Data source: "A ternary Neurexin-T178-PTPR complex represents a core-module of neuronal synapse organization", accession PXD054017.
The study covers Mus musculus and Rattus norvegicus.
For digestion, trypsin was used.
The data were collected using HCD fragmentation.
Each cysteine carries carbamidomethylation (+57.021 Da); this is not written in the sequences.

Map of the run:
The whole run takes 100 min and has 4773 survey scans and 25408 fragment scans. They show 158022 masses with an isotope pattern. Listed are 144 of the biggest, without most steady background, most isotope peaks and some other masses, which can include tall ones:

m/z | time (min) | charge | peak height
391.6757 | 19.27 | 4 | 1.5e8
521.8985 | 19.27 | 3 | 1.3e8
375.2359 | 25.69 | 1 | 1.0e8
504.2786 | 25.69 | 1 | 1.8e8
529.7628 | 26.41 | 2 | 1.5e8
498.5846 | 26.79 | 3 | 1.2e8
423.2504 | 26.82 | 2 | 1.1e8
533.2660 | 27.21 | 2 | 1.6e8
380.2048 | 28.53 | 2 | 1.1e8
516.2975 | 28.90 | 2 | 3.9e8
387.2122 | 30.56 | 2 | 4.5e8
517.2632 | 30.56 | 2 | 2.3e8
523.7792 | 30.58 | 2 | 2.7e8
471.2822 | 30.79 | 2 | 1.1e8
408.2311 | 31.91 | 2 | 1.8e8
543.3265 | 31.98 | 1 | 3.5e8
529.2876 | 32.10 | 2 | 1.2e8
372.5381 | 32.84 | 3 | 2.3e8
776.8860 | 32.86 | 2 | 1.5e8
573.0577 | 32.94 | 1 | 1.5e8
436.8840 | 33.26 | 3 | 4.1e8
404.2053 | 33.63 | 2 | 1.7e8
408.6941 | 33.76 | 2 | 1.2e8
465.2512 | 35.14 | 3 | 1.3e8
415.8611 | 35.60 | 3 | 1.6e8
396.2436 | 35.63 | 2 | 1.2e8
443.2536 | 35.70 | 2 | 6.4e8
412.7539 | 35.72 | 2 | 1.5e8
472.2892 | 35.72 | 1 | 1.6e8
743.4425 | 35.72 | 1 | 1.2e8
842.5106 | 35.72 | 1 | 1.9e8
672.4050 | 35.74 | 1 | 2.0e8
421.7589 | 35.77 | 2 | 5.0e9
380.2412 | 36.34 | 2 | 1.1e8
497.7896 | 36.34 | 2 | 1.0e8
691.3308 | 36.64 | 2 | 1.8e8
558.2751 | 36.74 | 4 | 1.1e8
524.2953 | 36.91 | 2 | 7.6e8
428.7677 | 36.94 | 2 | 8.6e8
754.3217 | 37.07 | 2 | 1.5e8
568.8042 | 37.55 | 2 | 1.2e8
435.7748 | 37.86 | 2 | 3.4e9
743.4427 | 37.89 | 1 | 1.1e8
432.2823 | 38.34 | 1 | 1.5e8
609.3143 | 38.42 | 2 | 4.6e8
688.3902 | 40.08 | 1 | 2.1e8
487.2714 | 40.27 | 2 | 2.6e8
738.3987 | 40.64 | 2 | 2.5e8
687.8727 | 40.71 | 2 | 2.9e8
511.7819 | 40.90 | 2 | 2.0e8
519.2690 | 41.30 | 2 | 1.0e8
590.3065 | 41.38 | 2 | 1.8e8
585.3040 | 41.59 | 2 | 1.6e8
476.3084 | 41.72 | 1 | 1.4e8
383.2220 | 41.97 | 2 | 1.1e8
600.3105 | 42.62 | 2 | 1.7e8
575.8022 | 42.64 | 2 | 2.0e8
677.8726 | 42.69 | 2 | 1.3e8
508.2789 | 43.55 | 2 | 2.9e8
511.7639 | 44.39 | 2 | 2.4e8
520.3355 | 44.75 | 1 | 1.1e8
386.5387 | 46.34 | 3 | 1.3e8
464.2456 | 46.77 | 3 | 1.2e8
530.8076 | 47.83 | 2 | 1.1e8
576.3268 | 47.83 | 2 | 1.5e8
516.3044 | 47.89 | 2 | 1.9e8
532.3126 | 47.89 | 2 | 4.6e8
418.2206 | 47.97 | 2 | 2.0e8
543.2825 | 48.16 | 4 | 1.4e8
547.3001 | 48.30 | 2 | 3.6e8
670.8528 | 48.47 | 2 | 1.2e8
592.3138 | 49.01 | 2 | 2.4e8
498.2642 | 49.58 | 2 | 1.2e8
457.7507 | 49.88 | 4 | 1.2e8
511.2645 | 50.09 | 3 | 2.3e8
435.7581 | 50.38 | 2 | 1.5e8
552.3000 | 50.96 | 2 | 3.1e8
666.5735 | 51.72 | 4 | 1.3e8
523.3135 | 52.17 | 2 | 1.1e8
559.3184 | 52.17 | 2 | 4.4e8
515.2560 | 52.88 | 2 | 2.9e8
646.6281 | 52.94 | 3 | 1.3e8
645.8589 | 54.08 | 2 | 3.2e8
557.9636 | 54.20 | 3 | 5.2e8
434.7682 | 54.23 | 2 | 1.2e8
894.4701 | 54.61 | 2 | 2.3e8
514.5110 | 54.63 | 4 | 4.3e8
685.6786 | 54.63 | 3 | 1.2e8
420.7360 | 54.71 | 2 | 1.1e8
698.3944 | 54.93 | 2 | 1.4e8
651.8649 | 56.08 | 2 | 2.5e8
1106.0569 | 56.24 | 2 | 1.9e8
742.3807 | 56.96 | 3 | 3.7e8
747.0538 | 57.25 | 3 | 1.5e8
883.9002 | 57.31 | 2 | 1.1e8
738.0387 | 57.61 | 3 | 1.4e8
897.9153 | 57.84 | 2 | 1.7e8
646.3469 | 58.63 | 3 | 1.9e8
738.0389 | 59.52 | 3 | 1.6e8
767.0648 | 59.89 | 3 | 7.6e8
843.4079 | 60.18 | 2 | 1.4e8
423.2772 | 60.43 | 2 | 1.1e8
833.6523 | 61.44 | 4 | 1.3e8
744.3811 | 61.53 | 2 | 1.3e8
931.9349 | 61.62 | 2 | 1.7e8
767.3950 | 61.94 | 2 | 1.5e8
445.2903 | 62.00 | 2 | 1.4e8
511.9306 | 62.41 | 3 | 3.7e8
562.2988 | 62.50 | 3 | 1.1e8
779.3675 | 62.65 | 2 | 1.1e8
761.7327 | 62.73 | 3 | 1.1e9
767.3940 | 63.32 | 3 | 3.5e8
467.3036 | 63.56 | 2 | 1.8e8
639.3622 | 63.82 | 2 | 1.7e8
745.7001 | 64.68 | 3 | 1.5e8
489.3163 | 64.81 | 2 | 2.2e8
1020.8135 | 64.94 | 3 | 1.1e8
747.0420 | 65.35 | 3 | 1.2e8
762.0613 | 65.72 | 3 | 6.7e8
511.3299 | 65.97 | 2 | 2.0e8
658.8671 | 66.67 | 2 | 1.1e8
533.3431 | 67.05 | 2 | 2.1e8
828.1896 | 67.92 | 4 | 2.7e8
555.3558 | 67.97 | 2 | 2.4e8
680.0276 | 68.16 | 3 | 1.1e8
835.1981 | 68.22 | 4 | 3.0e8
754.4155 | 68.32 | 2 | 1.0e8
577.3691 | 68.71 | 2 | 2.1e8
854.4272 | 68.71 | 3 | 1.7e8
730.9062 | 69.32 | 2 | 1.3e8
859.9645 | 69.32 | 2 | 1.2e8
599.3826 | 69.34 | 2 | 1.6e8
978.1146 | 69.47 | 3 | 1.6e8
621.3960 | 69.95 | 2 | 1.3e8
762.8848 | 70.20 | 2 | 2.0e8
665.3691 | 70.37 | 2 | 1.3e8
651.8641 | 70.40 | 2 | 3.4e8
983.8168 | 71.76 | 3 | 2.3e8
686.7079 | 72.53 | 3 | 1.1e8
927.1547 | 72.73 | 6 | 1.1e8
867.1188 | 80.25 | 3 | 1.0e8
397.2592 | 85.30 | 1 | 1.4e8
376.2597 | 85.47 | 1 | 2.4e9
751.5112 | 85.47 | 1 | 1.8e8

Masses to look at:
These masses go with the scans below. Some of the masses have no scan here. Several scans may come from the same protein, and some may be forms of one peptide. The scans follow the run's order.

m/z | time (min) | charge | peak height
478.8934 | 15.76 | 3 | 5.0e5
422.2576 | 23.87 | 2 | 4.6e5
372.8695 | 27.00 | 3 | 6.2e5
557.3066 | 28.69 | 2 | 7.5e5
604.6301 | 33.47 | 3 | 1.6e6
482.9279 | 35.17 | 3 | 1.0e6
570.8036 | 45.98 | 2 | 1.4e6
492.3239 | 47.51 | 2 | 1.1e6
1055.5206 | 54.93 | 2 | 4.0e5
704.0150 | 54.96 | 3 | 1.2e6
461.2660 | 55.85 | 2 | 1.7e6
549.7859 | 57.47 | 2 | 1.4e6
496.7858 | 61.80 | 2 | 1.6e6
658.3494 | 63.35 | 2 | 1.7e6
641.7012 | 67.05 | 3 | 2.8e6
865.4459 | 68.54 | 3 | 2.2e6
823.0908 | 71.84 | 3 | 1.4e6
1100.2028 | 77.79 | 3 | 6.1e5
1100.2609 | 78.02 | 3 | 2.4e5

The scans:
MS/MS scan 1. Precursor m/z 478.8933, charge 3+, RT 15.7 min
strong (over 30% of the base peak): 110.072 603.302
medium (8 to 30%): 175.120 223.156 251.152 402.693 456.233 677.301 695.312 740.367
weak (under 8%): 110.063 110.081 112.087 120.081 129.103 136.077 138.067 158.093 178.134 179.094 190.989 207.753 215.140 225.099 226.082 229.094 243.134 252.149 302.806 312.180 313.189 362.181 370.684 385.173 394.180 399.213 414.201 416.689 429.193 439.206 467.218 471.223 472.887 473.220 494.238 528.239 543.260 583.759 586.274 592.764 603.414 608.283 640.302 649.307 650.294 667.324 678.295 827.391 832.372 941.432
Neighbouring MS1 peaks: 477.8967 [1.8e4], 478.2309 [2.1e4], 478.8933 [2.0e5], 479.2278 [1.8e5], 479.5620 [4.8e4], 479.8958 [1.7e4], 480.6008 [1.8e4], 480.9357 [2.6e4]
Annotation: y1 +R (175.120), y2 +H (312.180), y3 +S (399.213), y4 +G (456.233), y5 +F (603.302), y6 +H (740.367), y6^2 (370.684), y7 +S (827.391), y7^2 (414.201), y8 +N (941.432), y8^2 (471.223), y9^2 +N (528.239), y10^2 +E (592.764), y11^2 +L (649.307), b2 +HL (251.152), b4 +EN (494.238), b5 +N (608.283), b6 +S (695.312), b7 +H (832.372), b7^2 (416.689), y1-17 (158.093), y4-17 (439.206), y5-17 (586.274), y10-18^2 (583.759), y11-18^2 (640.302), b3-18 (362.181), b6-18 (677.301), b6-17 (678.295), a2 (223.156), prec-18^3 (472.887), prec-17^3 (473.220), internal-LE-28 (215.140), internal-SH (225.099), internal-NN (229.094), internal-LE (243.134), internal-SHFG (429.193), imm(H) (110.072), imm(R-17) (112.087), imm(F) (120.081)
Proposed sequence: HLENNSHFGSHR (confident)

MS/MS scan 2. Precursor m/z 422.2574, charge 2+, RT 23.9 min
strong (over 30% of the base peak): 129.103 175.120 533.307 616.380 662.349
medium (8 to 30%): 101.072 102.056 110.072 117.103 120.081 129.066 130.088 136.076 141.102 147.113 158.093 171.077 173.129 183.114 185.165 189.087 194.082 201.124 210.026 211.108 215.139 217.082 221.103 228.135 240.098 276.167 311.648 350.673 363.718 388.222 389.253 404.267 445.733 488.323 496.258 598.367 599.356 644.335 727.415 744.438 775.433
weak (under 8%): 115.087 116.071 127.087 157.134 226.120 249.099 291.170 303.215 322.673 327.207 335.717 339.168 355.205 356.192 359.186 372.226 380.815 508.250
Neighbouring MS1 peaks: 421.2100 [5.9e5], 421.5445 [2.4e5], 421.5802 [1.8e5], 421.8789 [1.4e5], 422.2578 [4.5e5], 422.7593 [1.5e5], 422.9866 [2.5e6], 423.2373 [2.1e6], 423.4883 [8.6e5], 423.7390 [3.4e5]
Annotation: y1 +R (175.120), y2 +T (276.167), y3 +L (389.253), y4 +V (488.323), y5 +Q (616.380), y6 +Q (744.438), b2 +VQ (228.135), b3 +Q (356.192), y1-17 (158.093), y3-17 (372.226), y5-18 (598.367), y5-17 (599.356), y6-17 (727.415), y6-18^2 (363.718), b2-17 (211.108), b3-17 (339.168), imm(Q) (101.072)
Proposed sequence: VQQVLTR (confident)

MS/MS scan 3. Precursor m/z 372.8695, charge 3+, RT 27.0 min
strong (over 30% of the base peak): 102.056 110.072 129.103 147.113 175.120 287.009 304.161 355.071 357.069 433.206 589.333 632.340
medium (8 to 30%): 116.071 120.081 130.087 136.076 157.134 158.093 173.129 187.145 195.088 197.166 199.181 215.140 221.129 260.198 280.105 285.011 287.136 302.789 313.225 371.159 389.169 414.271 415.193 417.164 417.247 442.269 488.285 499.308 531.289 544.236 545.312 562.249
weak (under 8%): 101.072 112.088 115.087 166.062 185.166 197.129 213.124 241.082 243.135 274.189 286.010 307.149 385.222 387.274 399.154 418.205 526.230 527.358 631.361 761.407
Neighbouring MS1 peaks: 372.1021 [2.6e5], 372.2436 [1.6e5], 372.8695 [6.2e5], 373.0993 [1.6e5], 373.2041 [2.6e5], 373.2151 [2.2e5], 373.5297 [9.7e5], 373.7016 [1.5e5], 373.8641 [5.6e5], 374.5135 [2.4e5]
Annotation: y1 +R (175.120), y2 +E (304.161), y3 +E (433.206), y4 +E (562.249), b3 +KIA (313.225), b4 +E (442.269), y1-17 (158.093), y2-17 (287.136), y3-18 (415.193), y4-18 (544.236), b4-17^2 (213.124), a4 (414.271), imm(E) (102.056), imm(R-17) (112.088)
Proposed sequence: KIAELEEER (confident)

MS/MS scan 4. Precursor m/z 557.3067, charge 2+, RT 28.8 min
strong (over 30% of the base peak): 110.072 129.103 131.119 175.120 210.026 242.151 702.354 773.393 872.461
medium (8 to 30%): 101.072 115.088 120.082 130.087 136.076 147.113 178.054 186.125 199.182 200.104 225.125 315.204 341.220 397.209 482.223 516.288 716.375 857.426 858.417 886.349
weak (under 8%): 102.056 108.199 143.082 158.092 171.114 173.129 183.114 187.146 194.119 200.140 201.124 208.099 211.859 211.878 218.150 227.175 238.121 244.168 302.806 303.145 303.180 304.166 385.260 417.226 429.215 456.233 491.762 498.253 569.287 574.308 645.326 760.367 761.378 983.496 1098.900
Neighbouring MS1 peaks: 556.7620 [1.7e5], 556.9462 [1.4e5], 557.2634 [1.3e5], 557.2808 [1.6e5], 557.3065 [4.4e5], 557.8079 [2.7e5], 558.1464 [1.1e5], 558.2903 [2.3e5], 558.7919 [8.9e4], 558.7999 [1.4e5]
Annotation: y1 +R (175.120), y2 +Q (303.180), y3 +N (417.226), y4 +V (516.288), y6 +GE (702.354), y7 +A (773.393), y8 +V (872.461), b2 +LQ (242.151), b3 +V (341.220), y1-17 (158.092), y9-17 (983.496), y9-18^2 (491.762), b2-17 (225.125), internal-VA (171.114), imm(Q) (101.072), imm(E) (102.056)
Proposed sequence: LQVAGEVNQR (confident)

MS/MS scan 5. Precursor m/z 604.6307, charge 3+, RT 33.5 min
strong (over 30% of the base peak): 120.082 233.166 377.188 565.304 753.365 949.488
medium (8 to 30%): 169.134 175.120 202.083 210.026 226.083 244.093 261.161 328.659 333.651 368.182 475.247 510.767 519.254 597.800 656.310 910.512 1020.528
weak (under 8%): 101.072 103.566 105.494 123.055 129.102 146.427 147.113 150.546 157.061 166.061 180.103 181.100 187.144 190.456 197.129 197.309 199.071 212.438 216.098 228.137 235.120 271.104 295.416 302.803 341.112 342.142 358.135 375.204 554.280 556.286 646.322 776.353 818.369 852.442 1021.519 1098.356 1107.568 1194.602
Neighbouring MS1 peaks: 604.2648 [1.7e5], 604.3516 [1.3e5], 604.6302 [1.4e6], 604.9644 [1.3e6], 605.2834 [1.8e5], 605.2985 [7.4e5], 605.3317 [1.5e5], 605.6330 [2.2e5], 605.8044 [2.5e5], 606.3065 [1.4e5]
Annotation: y1 +R (175.120), y5 (519.254), y6 +H (656.310), y6^2 (328.659), y7 +P (753.365), y7^2 (377.188), y8 +V (852.442), y9 +P (949.488), y9^2 (475.247), y10 +A (1020.528), y10^2 (510.767), y11 +S (1107.568), y11^2 (554.280), y12 +S (1194.602), y12^2 (597.800), y15^2 +NEN (776.353), b2 +FL (261.161), b3 +N (375.204), y7-18^2 (368.182), a2 (233.166), internal-PV-28 (169.134), internal-PV (197.129), internal-NS (202.083), internal-NE-28 (216.098), internal-NE-18 (226.083), internal-LN (228.137), internal-PH (235.120), internal-NE (244.093), internal-NEN (358.135), imm(F) (120.082)
Proposed sequence: FLNENSSAPVPHGESAR (confident)

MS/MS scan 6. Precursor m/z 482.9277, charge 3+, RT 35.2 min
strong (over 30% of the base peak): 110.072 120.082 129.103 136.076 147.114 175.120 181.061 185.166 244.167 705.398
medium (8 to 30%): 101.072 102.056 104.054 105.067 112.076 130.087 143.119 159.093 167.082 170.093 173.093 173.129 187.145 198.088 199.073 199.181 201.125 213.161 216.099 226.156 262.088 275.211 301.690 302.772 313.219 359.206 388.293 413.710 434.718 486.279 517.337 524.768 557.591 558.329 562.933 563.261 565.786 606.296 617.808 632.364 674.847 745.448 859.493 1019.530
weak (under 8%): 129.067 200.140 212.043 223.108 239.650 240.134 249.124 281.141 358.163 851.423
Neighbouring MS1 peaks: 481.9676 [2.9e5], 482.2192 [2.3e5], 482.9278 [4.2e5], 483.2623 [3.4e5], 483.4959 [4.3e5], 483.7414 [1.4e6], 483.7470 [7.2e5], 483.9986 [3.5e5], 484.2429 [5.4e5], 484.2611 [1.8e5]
Annotation: y1 +K (147.114), y2 +K (275.211), y3 +L (388.293), y4 +E (517.337), y5 +D (632.364), y6 +I (745.448), y7 +N (859.493), y8 +C (1019.530), y10^2 +SQ (617.808), b2 +VL (213.161), y1-18 (129.103), y1-17 (130.087), y9-17^2 (565.786), a2 (185.166), internal-IDE (358.163), imm(Q) (101.072), imm(E) (102.056)
Proposed sequence: VLSQCNIDELKK (confident)

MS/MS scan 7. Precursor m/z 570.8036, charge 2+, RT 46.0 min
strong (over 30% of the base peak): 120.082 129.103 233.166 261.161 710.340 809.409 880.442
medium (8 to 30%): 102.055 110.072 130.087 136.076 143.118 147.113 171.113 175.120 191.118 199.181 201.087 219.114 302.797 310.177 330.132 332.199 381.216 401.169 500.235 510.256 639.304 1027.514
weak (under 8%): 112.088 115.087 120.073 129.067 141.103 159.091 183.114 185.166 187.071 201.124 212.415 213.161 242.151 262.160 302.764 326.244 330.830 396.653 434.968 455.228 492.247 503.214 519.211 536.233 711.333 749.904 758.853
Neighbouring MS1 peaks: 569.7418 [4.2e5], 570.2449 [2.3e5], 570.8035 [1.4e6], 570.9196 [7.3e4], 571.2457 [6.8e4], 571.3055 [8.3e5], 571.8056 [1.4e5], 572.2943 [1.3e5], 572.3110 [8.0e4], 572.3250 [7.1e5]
Annotation: y1 +K (147.113), y7 (809.409), y9 +FA (1027.514), b2 +IF (261.161), b3 +A (332.199), b8 (880.442), y1-18 (129.103), y1-17 (130.087), a2 (233.166), internal-FA-28 (191.118), internal-FA (219.114), imm(H) (110.072), imm(R-17) (112.088), imm(F) (120.082)
Proposed sequence: IFARE(-h2o)HGSNK (unlikely) / IFAREHGS(-h2o)NK (unlikely) / IFAYGQIGSGK (unlikely)

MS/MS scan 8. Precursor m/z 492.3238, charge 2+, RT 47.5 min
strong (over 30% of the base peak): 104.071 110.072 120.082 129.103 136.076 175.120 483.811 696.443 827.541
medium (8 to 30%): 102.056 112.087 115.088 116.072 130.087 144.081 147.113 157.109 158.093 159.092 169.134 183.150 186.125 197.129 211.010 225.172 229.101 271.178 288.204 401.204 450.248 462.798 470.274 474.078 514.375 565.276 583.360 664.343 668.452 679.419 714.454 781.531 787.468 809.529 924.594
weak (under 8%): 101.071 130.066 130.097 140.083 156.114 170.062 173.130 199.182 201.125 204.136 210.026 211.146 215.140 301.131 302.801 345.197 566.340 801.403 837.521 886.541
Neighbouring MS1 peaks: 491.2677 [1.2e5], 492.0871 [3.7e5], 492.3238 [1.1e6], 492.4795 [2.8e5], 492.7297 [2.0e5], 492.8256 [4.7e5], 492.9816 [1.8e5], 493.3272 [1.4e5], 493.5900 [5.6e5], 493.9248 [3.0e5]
Annotation: y1 +R (175.120), y2 +L (288.204), y4 +LL (514.375), y6 +AE (714.454), y7 +L (827.541), b4 (470.274), b5 +L (583.360), b6 +L (696.443), b7 +L (809.529), y1-18 (157.109), y1-17 (158.093), y2-17 (271.178), b5-17 (566.340), b6-17 (679.419), a6 (668.452), a7 (781.531), prec-17^2 (483.811), imm(E) (102.056), imm(R-17) (112.087)
Proposed sequence: RLAELLLR (confident)

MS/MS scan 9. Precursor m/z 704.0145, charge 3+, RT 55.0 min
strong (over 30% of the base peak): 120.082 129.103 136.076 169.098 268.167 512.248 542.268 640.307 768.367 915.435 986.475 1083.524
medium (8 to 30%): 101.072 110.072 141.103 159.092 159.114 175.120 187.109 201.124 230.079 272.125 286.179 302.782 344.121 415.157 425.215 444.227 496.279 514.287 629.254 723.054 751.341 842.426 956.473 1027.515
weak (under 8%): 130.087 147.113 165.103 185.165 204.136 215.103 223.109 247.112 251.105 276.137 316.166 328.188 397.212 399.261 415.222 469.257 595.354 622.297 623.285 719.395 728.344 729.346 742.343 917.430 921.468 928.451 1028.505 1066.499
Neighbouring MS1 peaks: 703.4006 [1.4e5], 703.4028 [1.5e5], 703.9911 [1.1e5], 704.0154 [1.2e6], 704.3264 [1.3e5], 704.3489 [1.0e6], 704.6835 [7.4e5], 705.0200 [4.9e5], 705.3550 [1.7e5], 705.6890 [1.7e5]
Annotation: y1 +R (175.120), y3 +SY (425.215), y4 +S (512.248), y5 +Q (640.307), y6 +Q (768.367), y7 +F (915.435), y8 +A (986.475), y9 +P (1083.524), y9^2 (542.268), b2 +VS (187.109), b3 +V (286.179), b4 +L (399.261), b5 +D (514.287), b8 +VND (842.426), b9 +N (956.473), b10 +A (1027.515), y5-18 (622.297), y5-17 (623.285), y6-17 (751.341), y9-17 (1066.499), b2-18 (169.098), b3-18 (268.167), b5-18 (496.279), b6-18 (595.354), a2 (159.114), internal-DV (215.103), internal-SY-28 (223.109), internal-ND (230.079), internal-SY (251.105), internal-FQ (276.137), internal-PAF (316.166), internal-VLD (328.188), internal-NDN (344.121), internal-NDNA (415.157), internal-SVLD (415.222), internal-PAFQ (444.227), imm(Q) (101.072), imm(F) (120.082), imm(Y) (136.076)
Proposed sequence: VSVLDVNDNAPAFQQSSYR (confident)

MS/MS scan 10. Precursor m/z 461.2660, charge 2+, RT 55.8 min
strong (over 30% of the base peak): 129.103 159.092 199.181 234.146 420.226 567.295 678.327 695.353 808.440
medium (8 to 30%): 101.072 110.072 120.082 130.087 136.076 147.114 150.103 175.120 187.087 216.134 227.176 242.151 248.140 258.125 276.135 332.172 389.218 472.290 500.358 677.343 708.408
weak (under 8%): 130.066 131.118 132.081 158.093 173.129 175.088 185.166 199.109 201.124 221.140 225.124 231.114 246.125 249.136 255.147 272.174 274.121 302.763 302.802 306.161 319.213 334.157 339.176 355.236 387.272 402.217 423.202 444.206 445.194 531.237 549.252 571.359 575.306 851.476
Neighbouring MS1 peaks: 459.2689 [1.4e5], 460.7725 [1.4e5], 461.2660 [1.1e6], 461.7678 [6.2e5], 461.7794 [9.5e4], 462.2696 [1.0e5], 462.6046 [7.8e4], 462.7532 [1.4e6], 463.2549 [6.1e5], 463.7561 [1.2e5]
Annotation: y1 +K (147.114), y2 +S (234.146), y3 +W (420.226), y4 +F (567.295), y5 +Q (695.353), y6 +L (808.440), b2 +IL (227.176), b3 +Q (355.236), y1-18 (129.103), y1-17 (130.087), y2-18 (216.134), y3-18 (402.217), y5-18 (677.343), y5-17 (678.327), y5-18^2 (339.176), a2 (199.181), internal-LQ (242.151), internal-WS-28 (246.125), internal-QF-28 (248.140), internal-WS (274.121), internal-QF (276.135), internal-FW-28 (306.161), internal-FW (334.157), internal-LQF (389.218), internal-QFWS (549.252), imm(Q) (101.072), imm(F) (120.082), imm(W) (159.092)
Proposed sequence: ILQFWSK (confident)

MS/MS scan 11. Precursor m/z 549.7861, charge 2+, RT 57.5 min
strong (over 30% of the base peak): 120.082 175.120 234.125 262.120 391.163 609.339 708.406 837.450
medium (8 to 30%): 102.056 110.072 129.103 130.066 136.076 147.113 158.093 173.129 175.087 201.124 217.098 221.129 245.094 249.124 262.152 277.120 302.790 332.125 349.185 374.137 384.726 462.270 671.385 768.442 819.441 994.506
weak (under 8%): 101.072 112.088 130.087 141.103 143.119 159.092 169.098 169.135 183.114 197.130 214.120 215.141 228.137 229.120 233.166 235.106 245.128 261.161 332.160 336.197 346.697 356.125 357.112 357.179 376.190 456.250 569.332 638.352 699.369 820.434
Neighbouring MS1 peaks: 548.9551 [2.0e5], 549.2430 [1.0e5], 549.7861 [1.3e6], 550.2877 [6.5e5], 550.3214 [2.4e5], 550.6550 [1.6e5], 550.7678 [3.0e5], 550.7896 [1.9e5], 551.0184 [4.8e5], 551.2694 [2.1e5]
Annotation: y1 +R (175.120), y2 +S (262.152), y3 +S (349.185), y4 +L (462.270), y5 +F (609.339), y6 +V (708.406), y7 +E (837.450), b2 +NF (262.120), b3 +E (391.163), y1-17 (158.093), y2-17 (245.128), y3-17 (332.160), y7-18 (819.441), b2-17 (245.094), b3-17 (374.137), a2 (234.125), internal-LS-28 (173.129), internal-LS-18 (183.114), internal-LS (201.124), internal-EV (229.120), internal-FL-28 (233.166), internal-FE-28 (249.124), internal-FL (261.161), internal-FE (277.120), internal-FEV (376.190), imm(E) (102.056), imm(R-17) (112.088), imm(F) (120.082)
Proposed sequence: NFEVFLSSR (confident)

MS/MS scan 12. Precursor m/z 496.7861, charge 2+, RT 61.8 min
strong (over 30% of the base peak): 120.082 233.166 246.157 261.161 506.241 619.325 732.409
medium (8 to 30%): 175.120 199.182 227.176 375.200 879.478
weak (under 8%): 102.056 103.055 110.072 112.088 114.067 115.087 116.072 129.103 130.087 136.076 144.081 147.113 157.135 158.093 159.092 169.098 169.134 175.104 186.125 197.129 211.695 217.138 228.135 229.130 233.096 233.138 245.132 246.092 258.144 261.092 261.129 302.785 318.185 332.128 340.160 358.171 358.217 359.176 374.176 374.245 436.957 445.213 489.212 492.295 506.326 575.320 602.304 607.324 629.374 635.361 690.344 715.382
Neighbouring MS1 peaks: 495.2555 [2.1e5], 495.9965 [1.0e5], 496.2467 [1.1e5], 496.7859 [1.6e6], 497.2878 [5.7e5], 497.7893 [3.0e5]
Annotation: y1 +R (175.120), y2 +A (246.157), y3 +E (375.200), y4 +M (506.241), y5 +L (619.325), y6 +I (732.409), y7 +F (879.478), b2 +LF (261.161), b3 +I (374.245), y1-17 (158.093), y2-17 (229.130), y3-17 (358.171), y4-17 (489.212), y5-17 (602.304), y6-17 (715.382), a2 (233.166), internal-IL-28 (199.182), internal-LM-28 (217.138), internal-IL (227.176), internal-ME-28 (233.096), internal-LM (245.132), internal-ME (261.092), internal-MEA (332.128), internal-ILM (358.217), internal-LME (374.176), internal-LMEA (445.213), imm(E) (102.056), imm(R-17) (112.088), imm(F) (120.082)
Proposed sequence: LFILMEAR (confident)

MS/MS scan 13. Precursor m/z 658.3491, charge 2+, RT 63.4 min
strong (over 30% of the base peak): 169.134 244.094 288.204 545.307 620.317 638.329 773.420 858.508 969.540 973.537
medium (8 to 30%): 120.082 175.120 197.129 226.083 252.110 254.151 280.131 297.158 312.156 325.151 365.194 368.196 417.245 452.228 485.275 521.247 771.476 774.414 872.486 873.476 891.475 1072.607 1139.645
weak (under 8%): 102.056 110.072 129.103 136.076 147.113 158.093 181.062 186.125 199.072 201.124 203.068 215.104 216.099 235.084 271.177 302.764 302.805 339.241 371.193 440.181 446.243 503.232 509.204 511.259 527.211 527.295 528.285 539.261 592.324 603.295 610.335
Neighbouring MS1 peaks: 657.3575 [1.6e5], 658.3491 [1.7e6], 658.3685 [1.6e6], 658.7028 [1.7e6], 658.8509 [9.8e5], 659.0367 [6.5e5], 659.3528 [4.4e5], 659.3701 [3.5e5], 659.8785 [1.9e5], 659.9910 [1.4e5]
Annotation: y1 +R (175.120), y2 +L (288.204), y3 +E (417.245), y4 +Q (545.307), y6 +LI (771.476), y7 +S (858.508), y8 +D (973.537), y9 +V (1072.607), b2 +EN (244.094), y1-17 (158.093), y2-17 (271.177), y4-18 (527.295), y4-17 (528.285), b2-18 (226.083), b3-18 (325.151), b4-18 (440.181), b5-18 (527.211), a1 (102.056), a2 (216.099), internal-IQE (371.193)
Proposed sequence: ENVDSLIQELR (confident)

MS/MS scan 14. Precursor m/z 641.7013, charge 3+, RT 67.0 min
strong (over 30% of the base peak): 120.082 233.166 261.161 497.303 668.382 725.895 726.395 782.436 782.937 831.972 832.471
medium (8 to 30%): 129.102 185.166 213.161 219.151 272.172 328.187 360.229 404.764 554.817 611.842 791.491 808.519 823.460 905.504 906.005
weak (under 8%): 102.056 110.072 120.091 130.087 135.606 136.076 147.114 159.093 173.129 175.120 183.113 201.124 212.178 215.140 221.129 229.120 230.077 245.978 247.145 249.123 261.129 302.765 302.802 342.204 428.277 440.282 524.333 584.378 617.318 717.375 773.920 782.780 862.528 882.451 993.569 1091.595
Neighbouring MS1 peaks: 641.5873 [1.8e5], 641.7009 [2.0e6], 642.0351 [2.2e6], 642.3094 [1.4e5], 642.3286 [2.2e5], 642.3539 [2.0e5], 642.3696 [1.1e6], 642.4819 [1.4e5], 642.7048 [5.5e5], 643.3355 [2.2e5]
Annotation: y1 +R (175.120), y2 +P (272.172), y3 +R (428.277), y7 (808.519), y7^2 (404.764), y8^2 +A (440.282), y9^2 +N (497.303), y10^2 +D (554.817), y11^2 +N (611.842), y12^2 +L (668.382), y13^2 +D (725.895), y14^2 +L (782.436), y15^2 +V (831.972), y16^2 +F (905.504), b2 +LF (261.161), b3 +V (360.229), y4-17 (524.333), y7-17 (791.491), y8-17 (862.528), y10-17 (1091.595), y13-17^2 (717.375), y14-17^2 (773.920), y15-17^2 (823.460), a2 (233.166), internal-VL-28 (185.166), internal-LD-28 (201.124), internal-VL (213.161), internal-FV-28 (219.151), internal-LD (229.120), internal-ND (230.077), internal-FV (247.145), internal-VLD (328.187), internal-LDL (342.204), imm(F) (120.082), y13^2 isotope (726.395), y14^2 isotope (782.937), y15^2 isotope (832.471), y16^2 isotope (906.005)
Proposed sequence: LFVLDLNDNAPAVLRPR (confident)

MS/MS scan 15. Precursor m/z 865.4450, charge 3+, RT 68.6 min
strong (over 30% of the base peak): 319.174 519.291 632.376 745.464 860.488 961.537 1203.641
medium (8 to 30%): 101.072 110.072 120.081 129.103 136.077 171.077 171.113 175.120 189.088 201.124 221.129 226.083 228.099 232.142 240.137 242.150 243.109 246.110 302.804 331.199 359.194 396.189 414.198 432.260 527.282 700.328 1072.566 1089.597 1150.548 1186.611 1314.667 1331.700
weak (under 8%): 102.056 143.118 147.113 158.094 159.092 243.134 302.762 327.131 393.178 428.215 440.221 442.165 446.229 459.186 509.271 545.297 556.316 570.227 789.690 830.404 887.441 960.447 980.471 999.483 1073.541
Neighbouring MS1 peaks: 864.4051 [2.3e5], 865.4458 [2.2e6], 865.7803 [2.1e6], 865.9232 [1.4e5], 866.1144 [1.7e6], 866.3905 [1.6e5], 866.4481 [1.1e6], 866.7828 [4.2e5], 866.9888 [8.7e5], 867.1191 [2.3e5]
Annotation: y1 +R (175.120), y2 +G (232.142), y3 +S (319.174), y4 +L (432.260), y5 +S (519.291), y6 +L (632.376), y7 +L (745.464), y8 +D (860.488), y9 +T (961.537), y10 +Q (1089.597), y11 +N (1203.641), y12 +Q (1331.700), b2 +ST (189.088), b3 +G (246.110), b4 +L (359.194), b5 +S (446.229), b6 +V (545.297), b12 (1150.548), y1-17 (158.094), y10-17 (1072.566), y11-17 (1186.611), y12-17 (1314.667), b2-18 (171.077), b3-18 (228.099), b5-18 (428.215), b6-18 (527.282), a4 (331.199), internal-GL-28 (143.118), internal-GL (171.113), internal-LS (201.124), internal-LQ (242.150), internal-QN (243.109), internal-EL (243.134), internal-NQTD (459.186), imm(Q) (101.072), imm(E) (102.056), imm(F) (120.081)
Proposed sequence: STGLSVFNGGTELQNQTDLLSLSGR (confident)

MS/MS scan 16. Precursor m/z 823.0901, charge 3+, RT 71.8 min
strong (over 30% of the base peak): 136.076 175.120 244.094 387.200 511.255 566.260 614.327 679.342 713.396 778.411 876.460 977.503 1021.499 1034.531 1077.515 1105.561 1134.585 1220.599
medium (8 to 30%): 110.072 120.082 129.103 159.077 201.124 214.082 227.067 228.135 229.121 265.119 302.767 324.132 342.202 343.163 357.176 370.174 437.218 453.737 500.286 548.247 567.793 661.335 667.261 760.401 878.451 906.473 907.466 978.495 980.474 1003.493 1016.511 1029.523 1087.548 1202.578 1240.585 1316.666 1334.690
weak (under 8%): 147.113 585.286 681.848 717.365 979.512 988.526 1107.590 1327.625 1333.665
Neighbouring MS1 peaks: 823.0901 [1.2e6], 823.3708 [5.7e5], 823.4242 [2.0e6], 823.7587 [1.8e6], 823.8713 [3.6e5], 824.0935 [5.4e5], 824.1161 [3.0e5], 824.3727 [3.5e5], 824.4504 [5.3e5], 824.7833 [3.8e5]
Annotation: y1 +R (175.120), y3 +PD (387.200), y4 +I (500.286), y5 +N (614.327), y6 +V (713.396), y7 +Y (876.460), y8 +T (977.503), y9 +G (1034.531), y10 +A (1105.561), y11 +D (1220.599), y12 +L (1333.665), b3 +EGH (324.132), b4 +I (437.218), b5 +E (566.260), b6 +I (679.342), b7 +V (778.411), b8 +Q (906.473), b8^2 (453.737), b9 +D (1021.499), b9^2 (511.255), b10 +L (1134.585), b10^2 (567.793), b12^2 +LD (681.848), b13^2 +A (717.365), y3-17 (370.174), y9-18 (1016.511), y10-18 (1087.548), y11-18 (1202.578), y12-17 (1316.666), b5-18 (548.247), b6-18 (661.335), b7-18 (760.401), b9-18 (1003.493), a2 (159.077), internal-DL-28 (201.124), internal-VQ (228.135), internal-DL (229.121), internal-QD (244.094), internal-TY (265.119), internal-EIV (342.202), internal-VQD (343.163), internal-QDL (357.176), imm(H) (110.072), imm(Y) (136.076)
Proposed sequence: EGHIEIVQDLLDAGTYVNIPDR (confident)

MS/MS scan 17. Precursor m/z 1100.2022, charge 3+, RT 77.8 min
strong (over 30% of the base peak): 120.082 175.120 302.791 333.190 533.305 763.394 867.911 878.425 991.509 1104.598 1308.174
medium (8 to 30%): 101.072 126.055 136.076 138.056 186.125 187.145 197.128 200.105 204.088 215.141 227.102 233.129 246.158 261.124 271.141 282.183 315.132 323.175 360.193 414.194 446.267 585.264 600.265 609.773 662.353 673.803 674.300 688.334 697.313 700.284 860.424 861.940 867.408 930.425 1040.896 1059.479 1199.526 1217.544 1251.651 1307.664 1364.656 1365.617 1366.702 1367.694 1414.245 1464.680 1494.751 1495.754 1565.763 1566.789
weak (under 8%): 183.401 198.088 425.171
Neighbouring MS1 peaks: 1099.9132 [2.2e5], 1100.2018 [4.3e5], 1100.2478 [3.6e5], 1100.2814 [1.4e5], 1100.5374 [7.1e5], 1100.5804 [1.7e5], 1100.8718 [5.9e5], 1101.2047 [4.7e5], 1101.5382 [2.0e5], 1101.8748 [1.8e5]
Annotation: y1 +R (175.120), y2 +A (246.158), y3 +S (333.190), y4 +L (446.267), y5 +S (533.305), y6 +E (662.353), y7 +T (763.394), y8 +D (878.425), y9 +L (991.509), y10 +L (1104.598), y11 +F (1251.651), y12 +D (1366.702), y13 +Q (1494.751), y14 +A (1565.763), b2 +YP (261.124), b3 +V (360.193), b8 (930.425), b9 +E (1059.479), b11 +GT (1217.544), y8-18 (860.424), b6-18 (697.313), b11-18 (1199.526), a2 (233.129), internal-PV (197.128), internal-AQ (200.105), internal-PE (227.102), internal-VGN (271.141), internal-QEG (315.132), internal-PEESQE (700.284), imm(Q) (101.072), imm(F) (120.082), imm(Y) (136.076), y12 isotope (1367.694), y13 isotope (1495.754)
Proposed sequence: YPVPEESQEGTFVGNVAQDFLLDTESLSAR (confident)

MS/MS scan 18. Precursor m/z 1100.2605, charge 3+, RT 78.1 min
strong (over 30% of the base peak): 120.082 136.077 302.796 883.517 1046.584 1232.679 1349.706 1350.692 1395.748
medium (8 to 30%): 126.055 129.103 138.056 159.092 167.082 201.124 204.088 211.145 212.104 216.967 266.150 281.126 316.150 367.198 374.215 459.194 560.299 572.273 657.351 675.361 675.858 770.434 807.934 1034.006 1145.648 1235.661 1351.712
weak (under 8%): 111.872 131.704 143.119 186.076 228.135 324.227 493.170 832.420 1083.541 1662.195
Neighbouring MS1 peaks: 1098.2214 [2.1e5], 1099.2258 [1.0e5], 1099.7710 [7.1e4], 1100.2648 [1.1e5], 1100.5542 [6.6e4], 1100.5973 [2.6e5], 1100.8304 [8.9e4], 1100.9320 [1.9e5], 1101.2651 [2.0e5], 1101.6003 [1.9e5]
Annotation: y4 (374.215), y5 +W (560.299), y9 (1046.584), y10 +V (1145.648), y11 +S (1232.679), y12 +Y (1395.748), b3 +TDV (316.150), b6 +VEL (657.351), b7 +L (770.434), b8 +L (883.517), b12 (1235.661), b13 +N (1349.706), b13^2 (675.361), b16-18^2 (807.934), internal-LS (201.124), internal-PI (211.145), internal-NP (212.104), internal-PII (324.227), imm(Y) (136.077), imm(W) (159.092), b13^2 isotope (675.858)
Proposed sequence: TDVVELLLSHGANPSVTGLYSVYPIIWAAGR (probable)

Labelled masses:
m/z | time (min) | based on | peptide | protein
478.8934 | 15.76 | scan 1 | HLENNSHFGSHR | Dhx9
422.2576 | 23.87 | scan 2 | VQQVLTR | Cep170b
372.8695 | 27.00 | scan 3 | KIAELEEER | Map1b
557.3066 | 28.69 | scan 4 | LQVAGEVNQR | Pcdhgc4
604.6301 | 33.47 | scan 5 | FLNENSSAPVPHGESAR | Kidins220
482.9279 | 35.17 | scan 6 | VLSQCNIDELKK | Kidins220
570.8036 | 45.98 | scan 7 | IFARE(-h2o)HGSNK (only a guess) | Dhx9, if the peptide is right
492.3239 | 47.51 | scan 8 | RLAELLLR | Kidins220
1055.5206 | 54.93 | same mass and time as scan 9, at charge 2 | VSVLDVNDNAPAFQQSSYR | Pcdhgc4
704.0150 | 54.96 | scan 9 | VSVLDVNDNAPAFQQSSYR | Pcdhgc4
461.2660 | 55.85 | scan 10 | ILQFWSK | Iars1
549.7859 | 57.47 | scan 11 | NFEVFLSSR | Kidins220
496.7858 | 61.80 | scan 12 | LFILMEAR | Iars1
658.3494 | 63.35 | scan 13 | ENVDSLIQELR | Vps45
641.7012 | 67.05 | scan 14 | LFVLDLNDNAPAVLRPR | Pcdhgc4
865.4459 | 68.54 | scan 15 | STGLSVFNGGTELQNQTDLLSLSGR | Iars1
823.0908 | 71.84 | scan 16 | EGHIEIVQDLLDAGTYVNIPDR | Kidins220
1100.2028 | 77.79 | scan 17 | YPVPEESQEGTFVGNVAQDFLLDTESLSAR | Pcdhgc4
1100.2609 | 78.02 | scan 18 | TDVVELLLSHGANPSVTGLYSVYPIIWAAGR | Kidins220

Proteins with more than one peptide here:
- Scans 4, 9, 14 and 17: 4 peptides of Protocadherin gamma C4 (Pcdhgc4, Q91XX0, Mus musculus). These scans cover residues 36-65, 67-76, 233-251 and 556-572 of its 941 residues.
- Scans 5, 6, 8, 11, 16 and 18: 6 peptides of Kinase D-interacting substrate of 220 kDa (Kidins220, Q9EQG6, Rattus norvegicus). These scans cover residues 117-147, 246-267, 382-389, 1027-1035, 1238-1249 and 1282-1298 of its 1762 residues.
- Scans 10, 12 and 15: 3 peptides of Isoleucine--tRNA ligase, cytoplasmic (Iars1, F1LS86, Rattus norvegicus). These scans cover residues 18-24, 255-262 and 1126-1150 of its 1262 residues.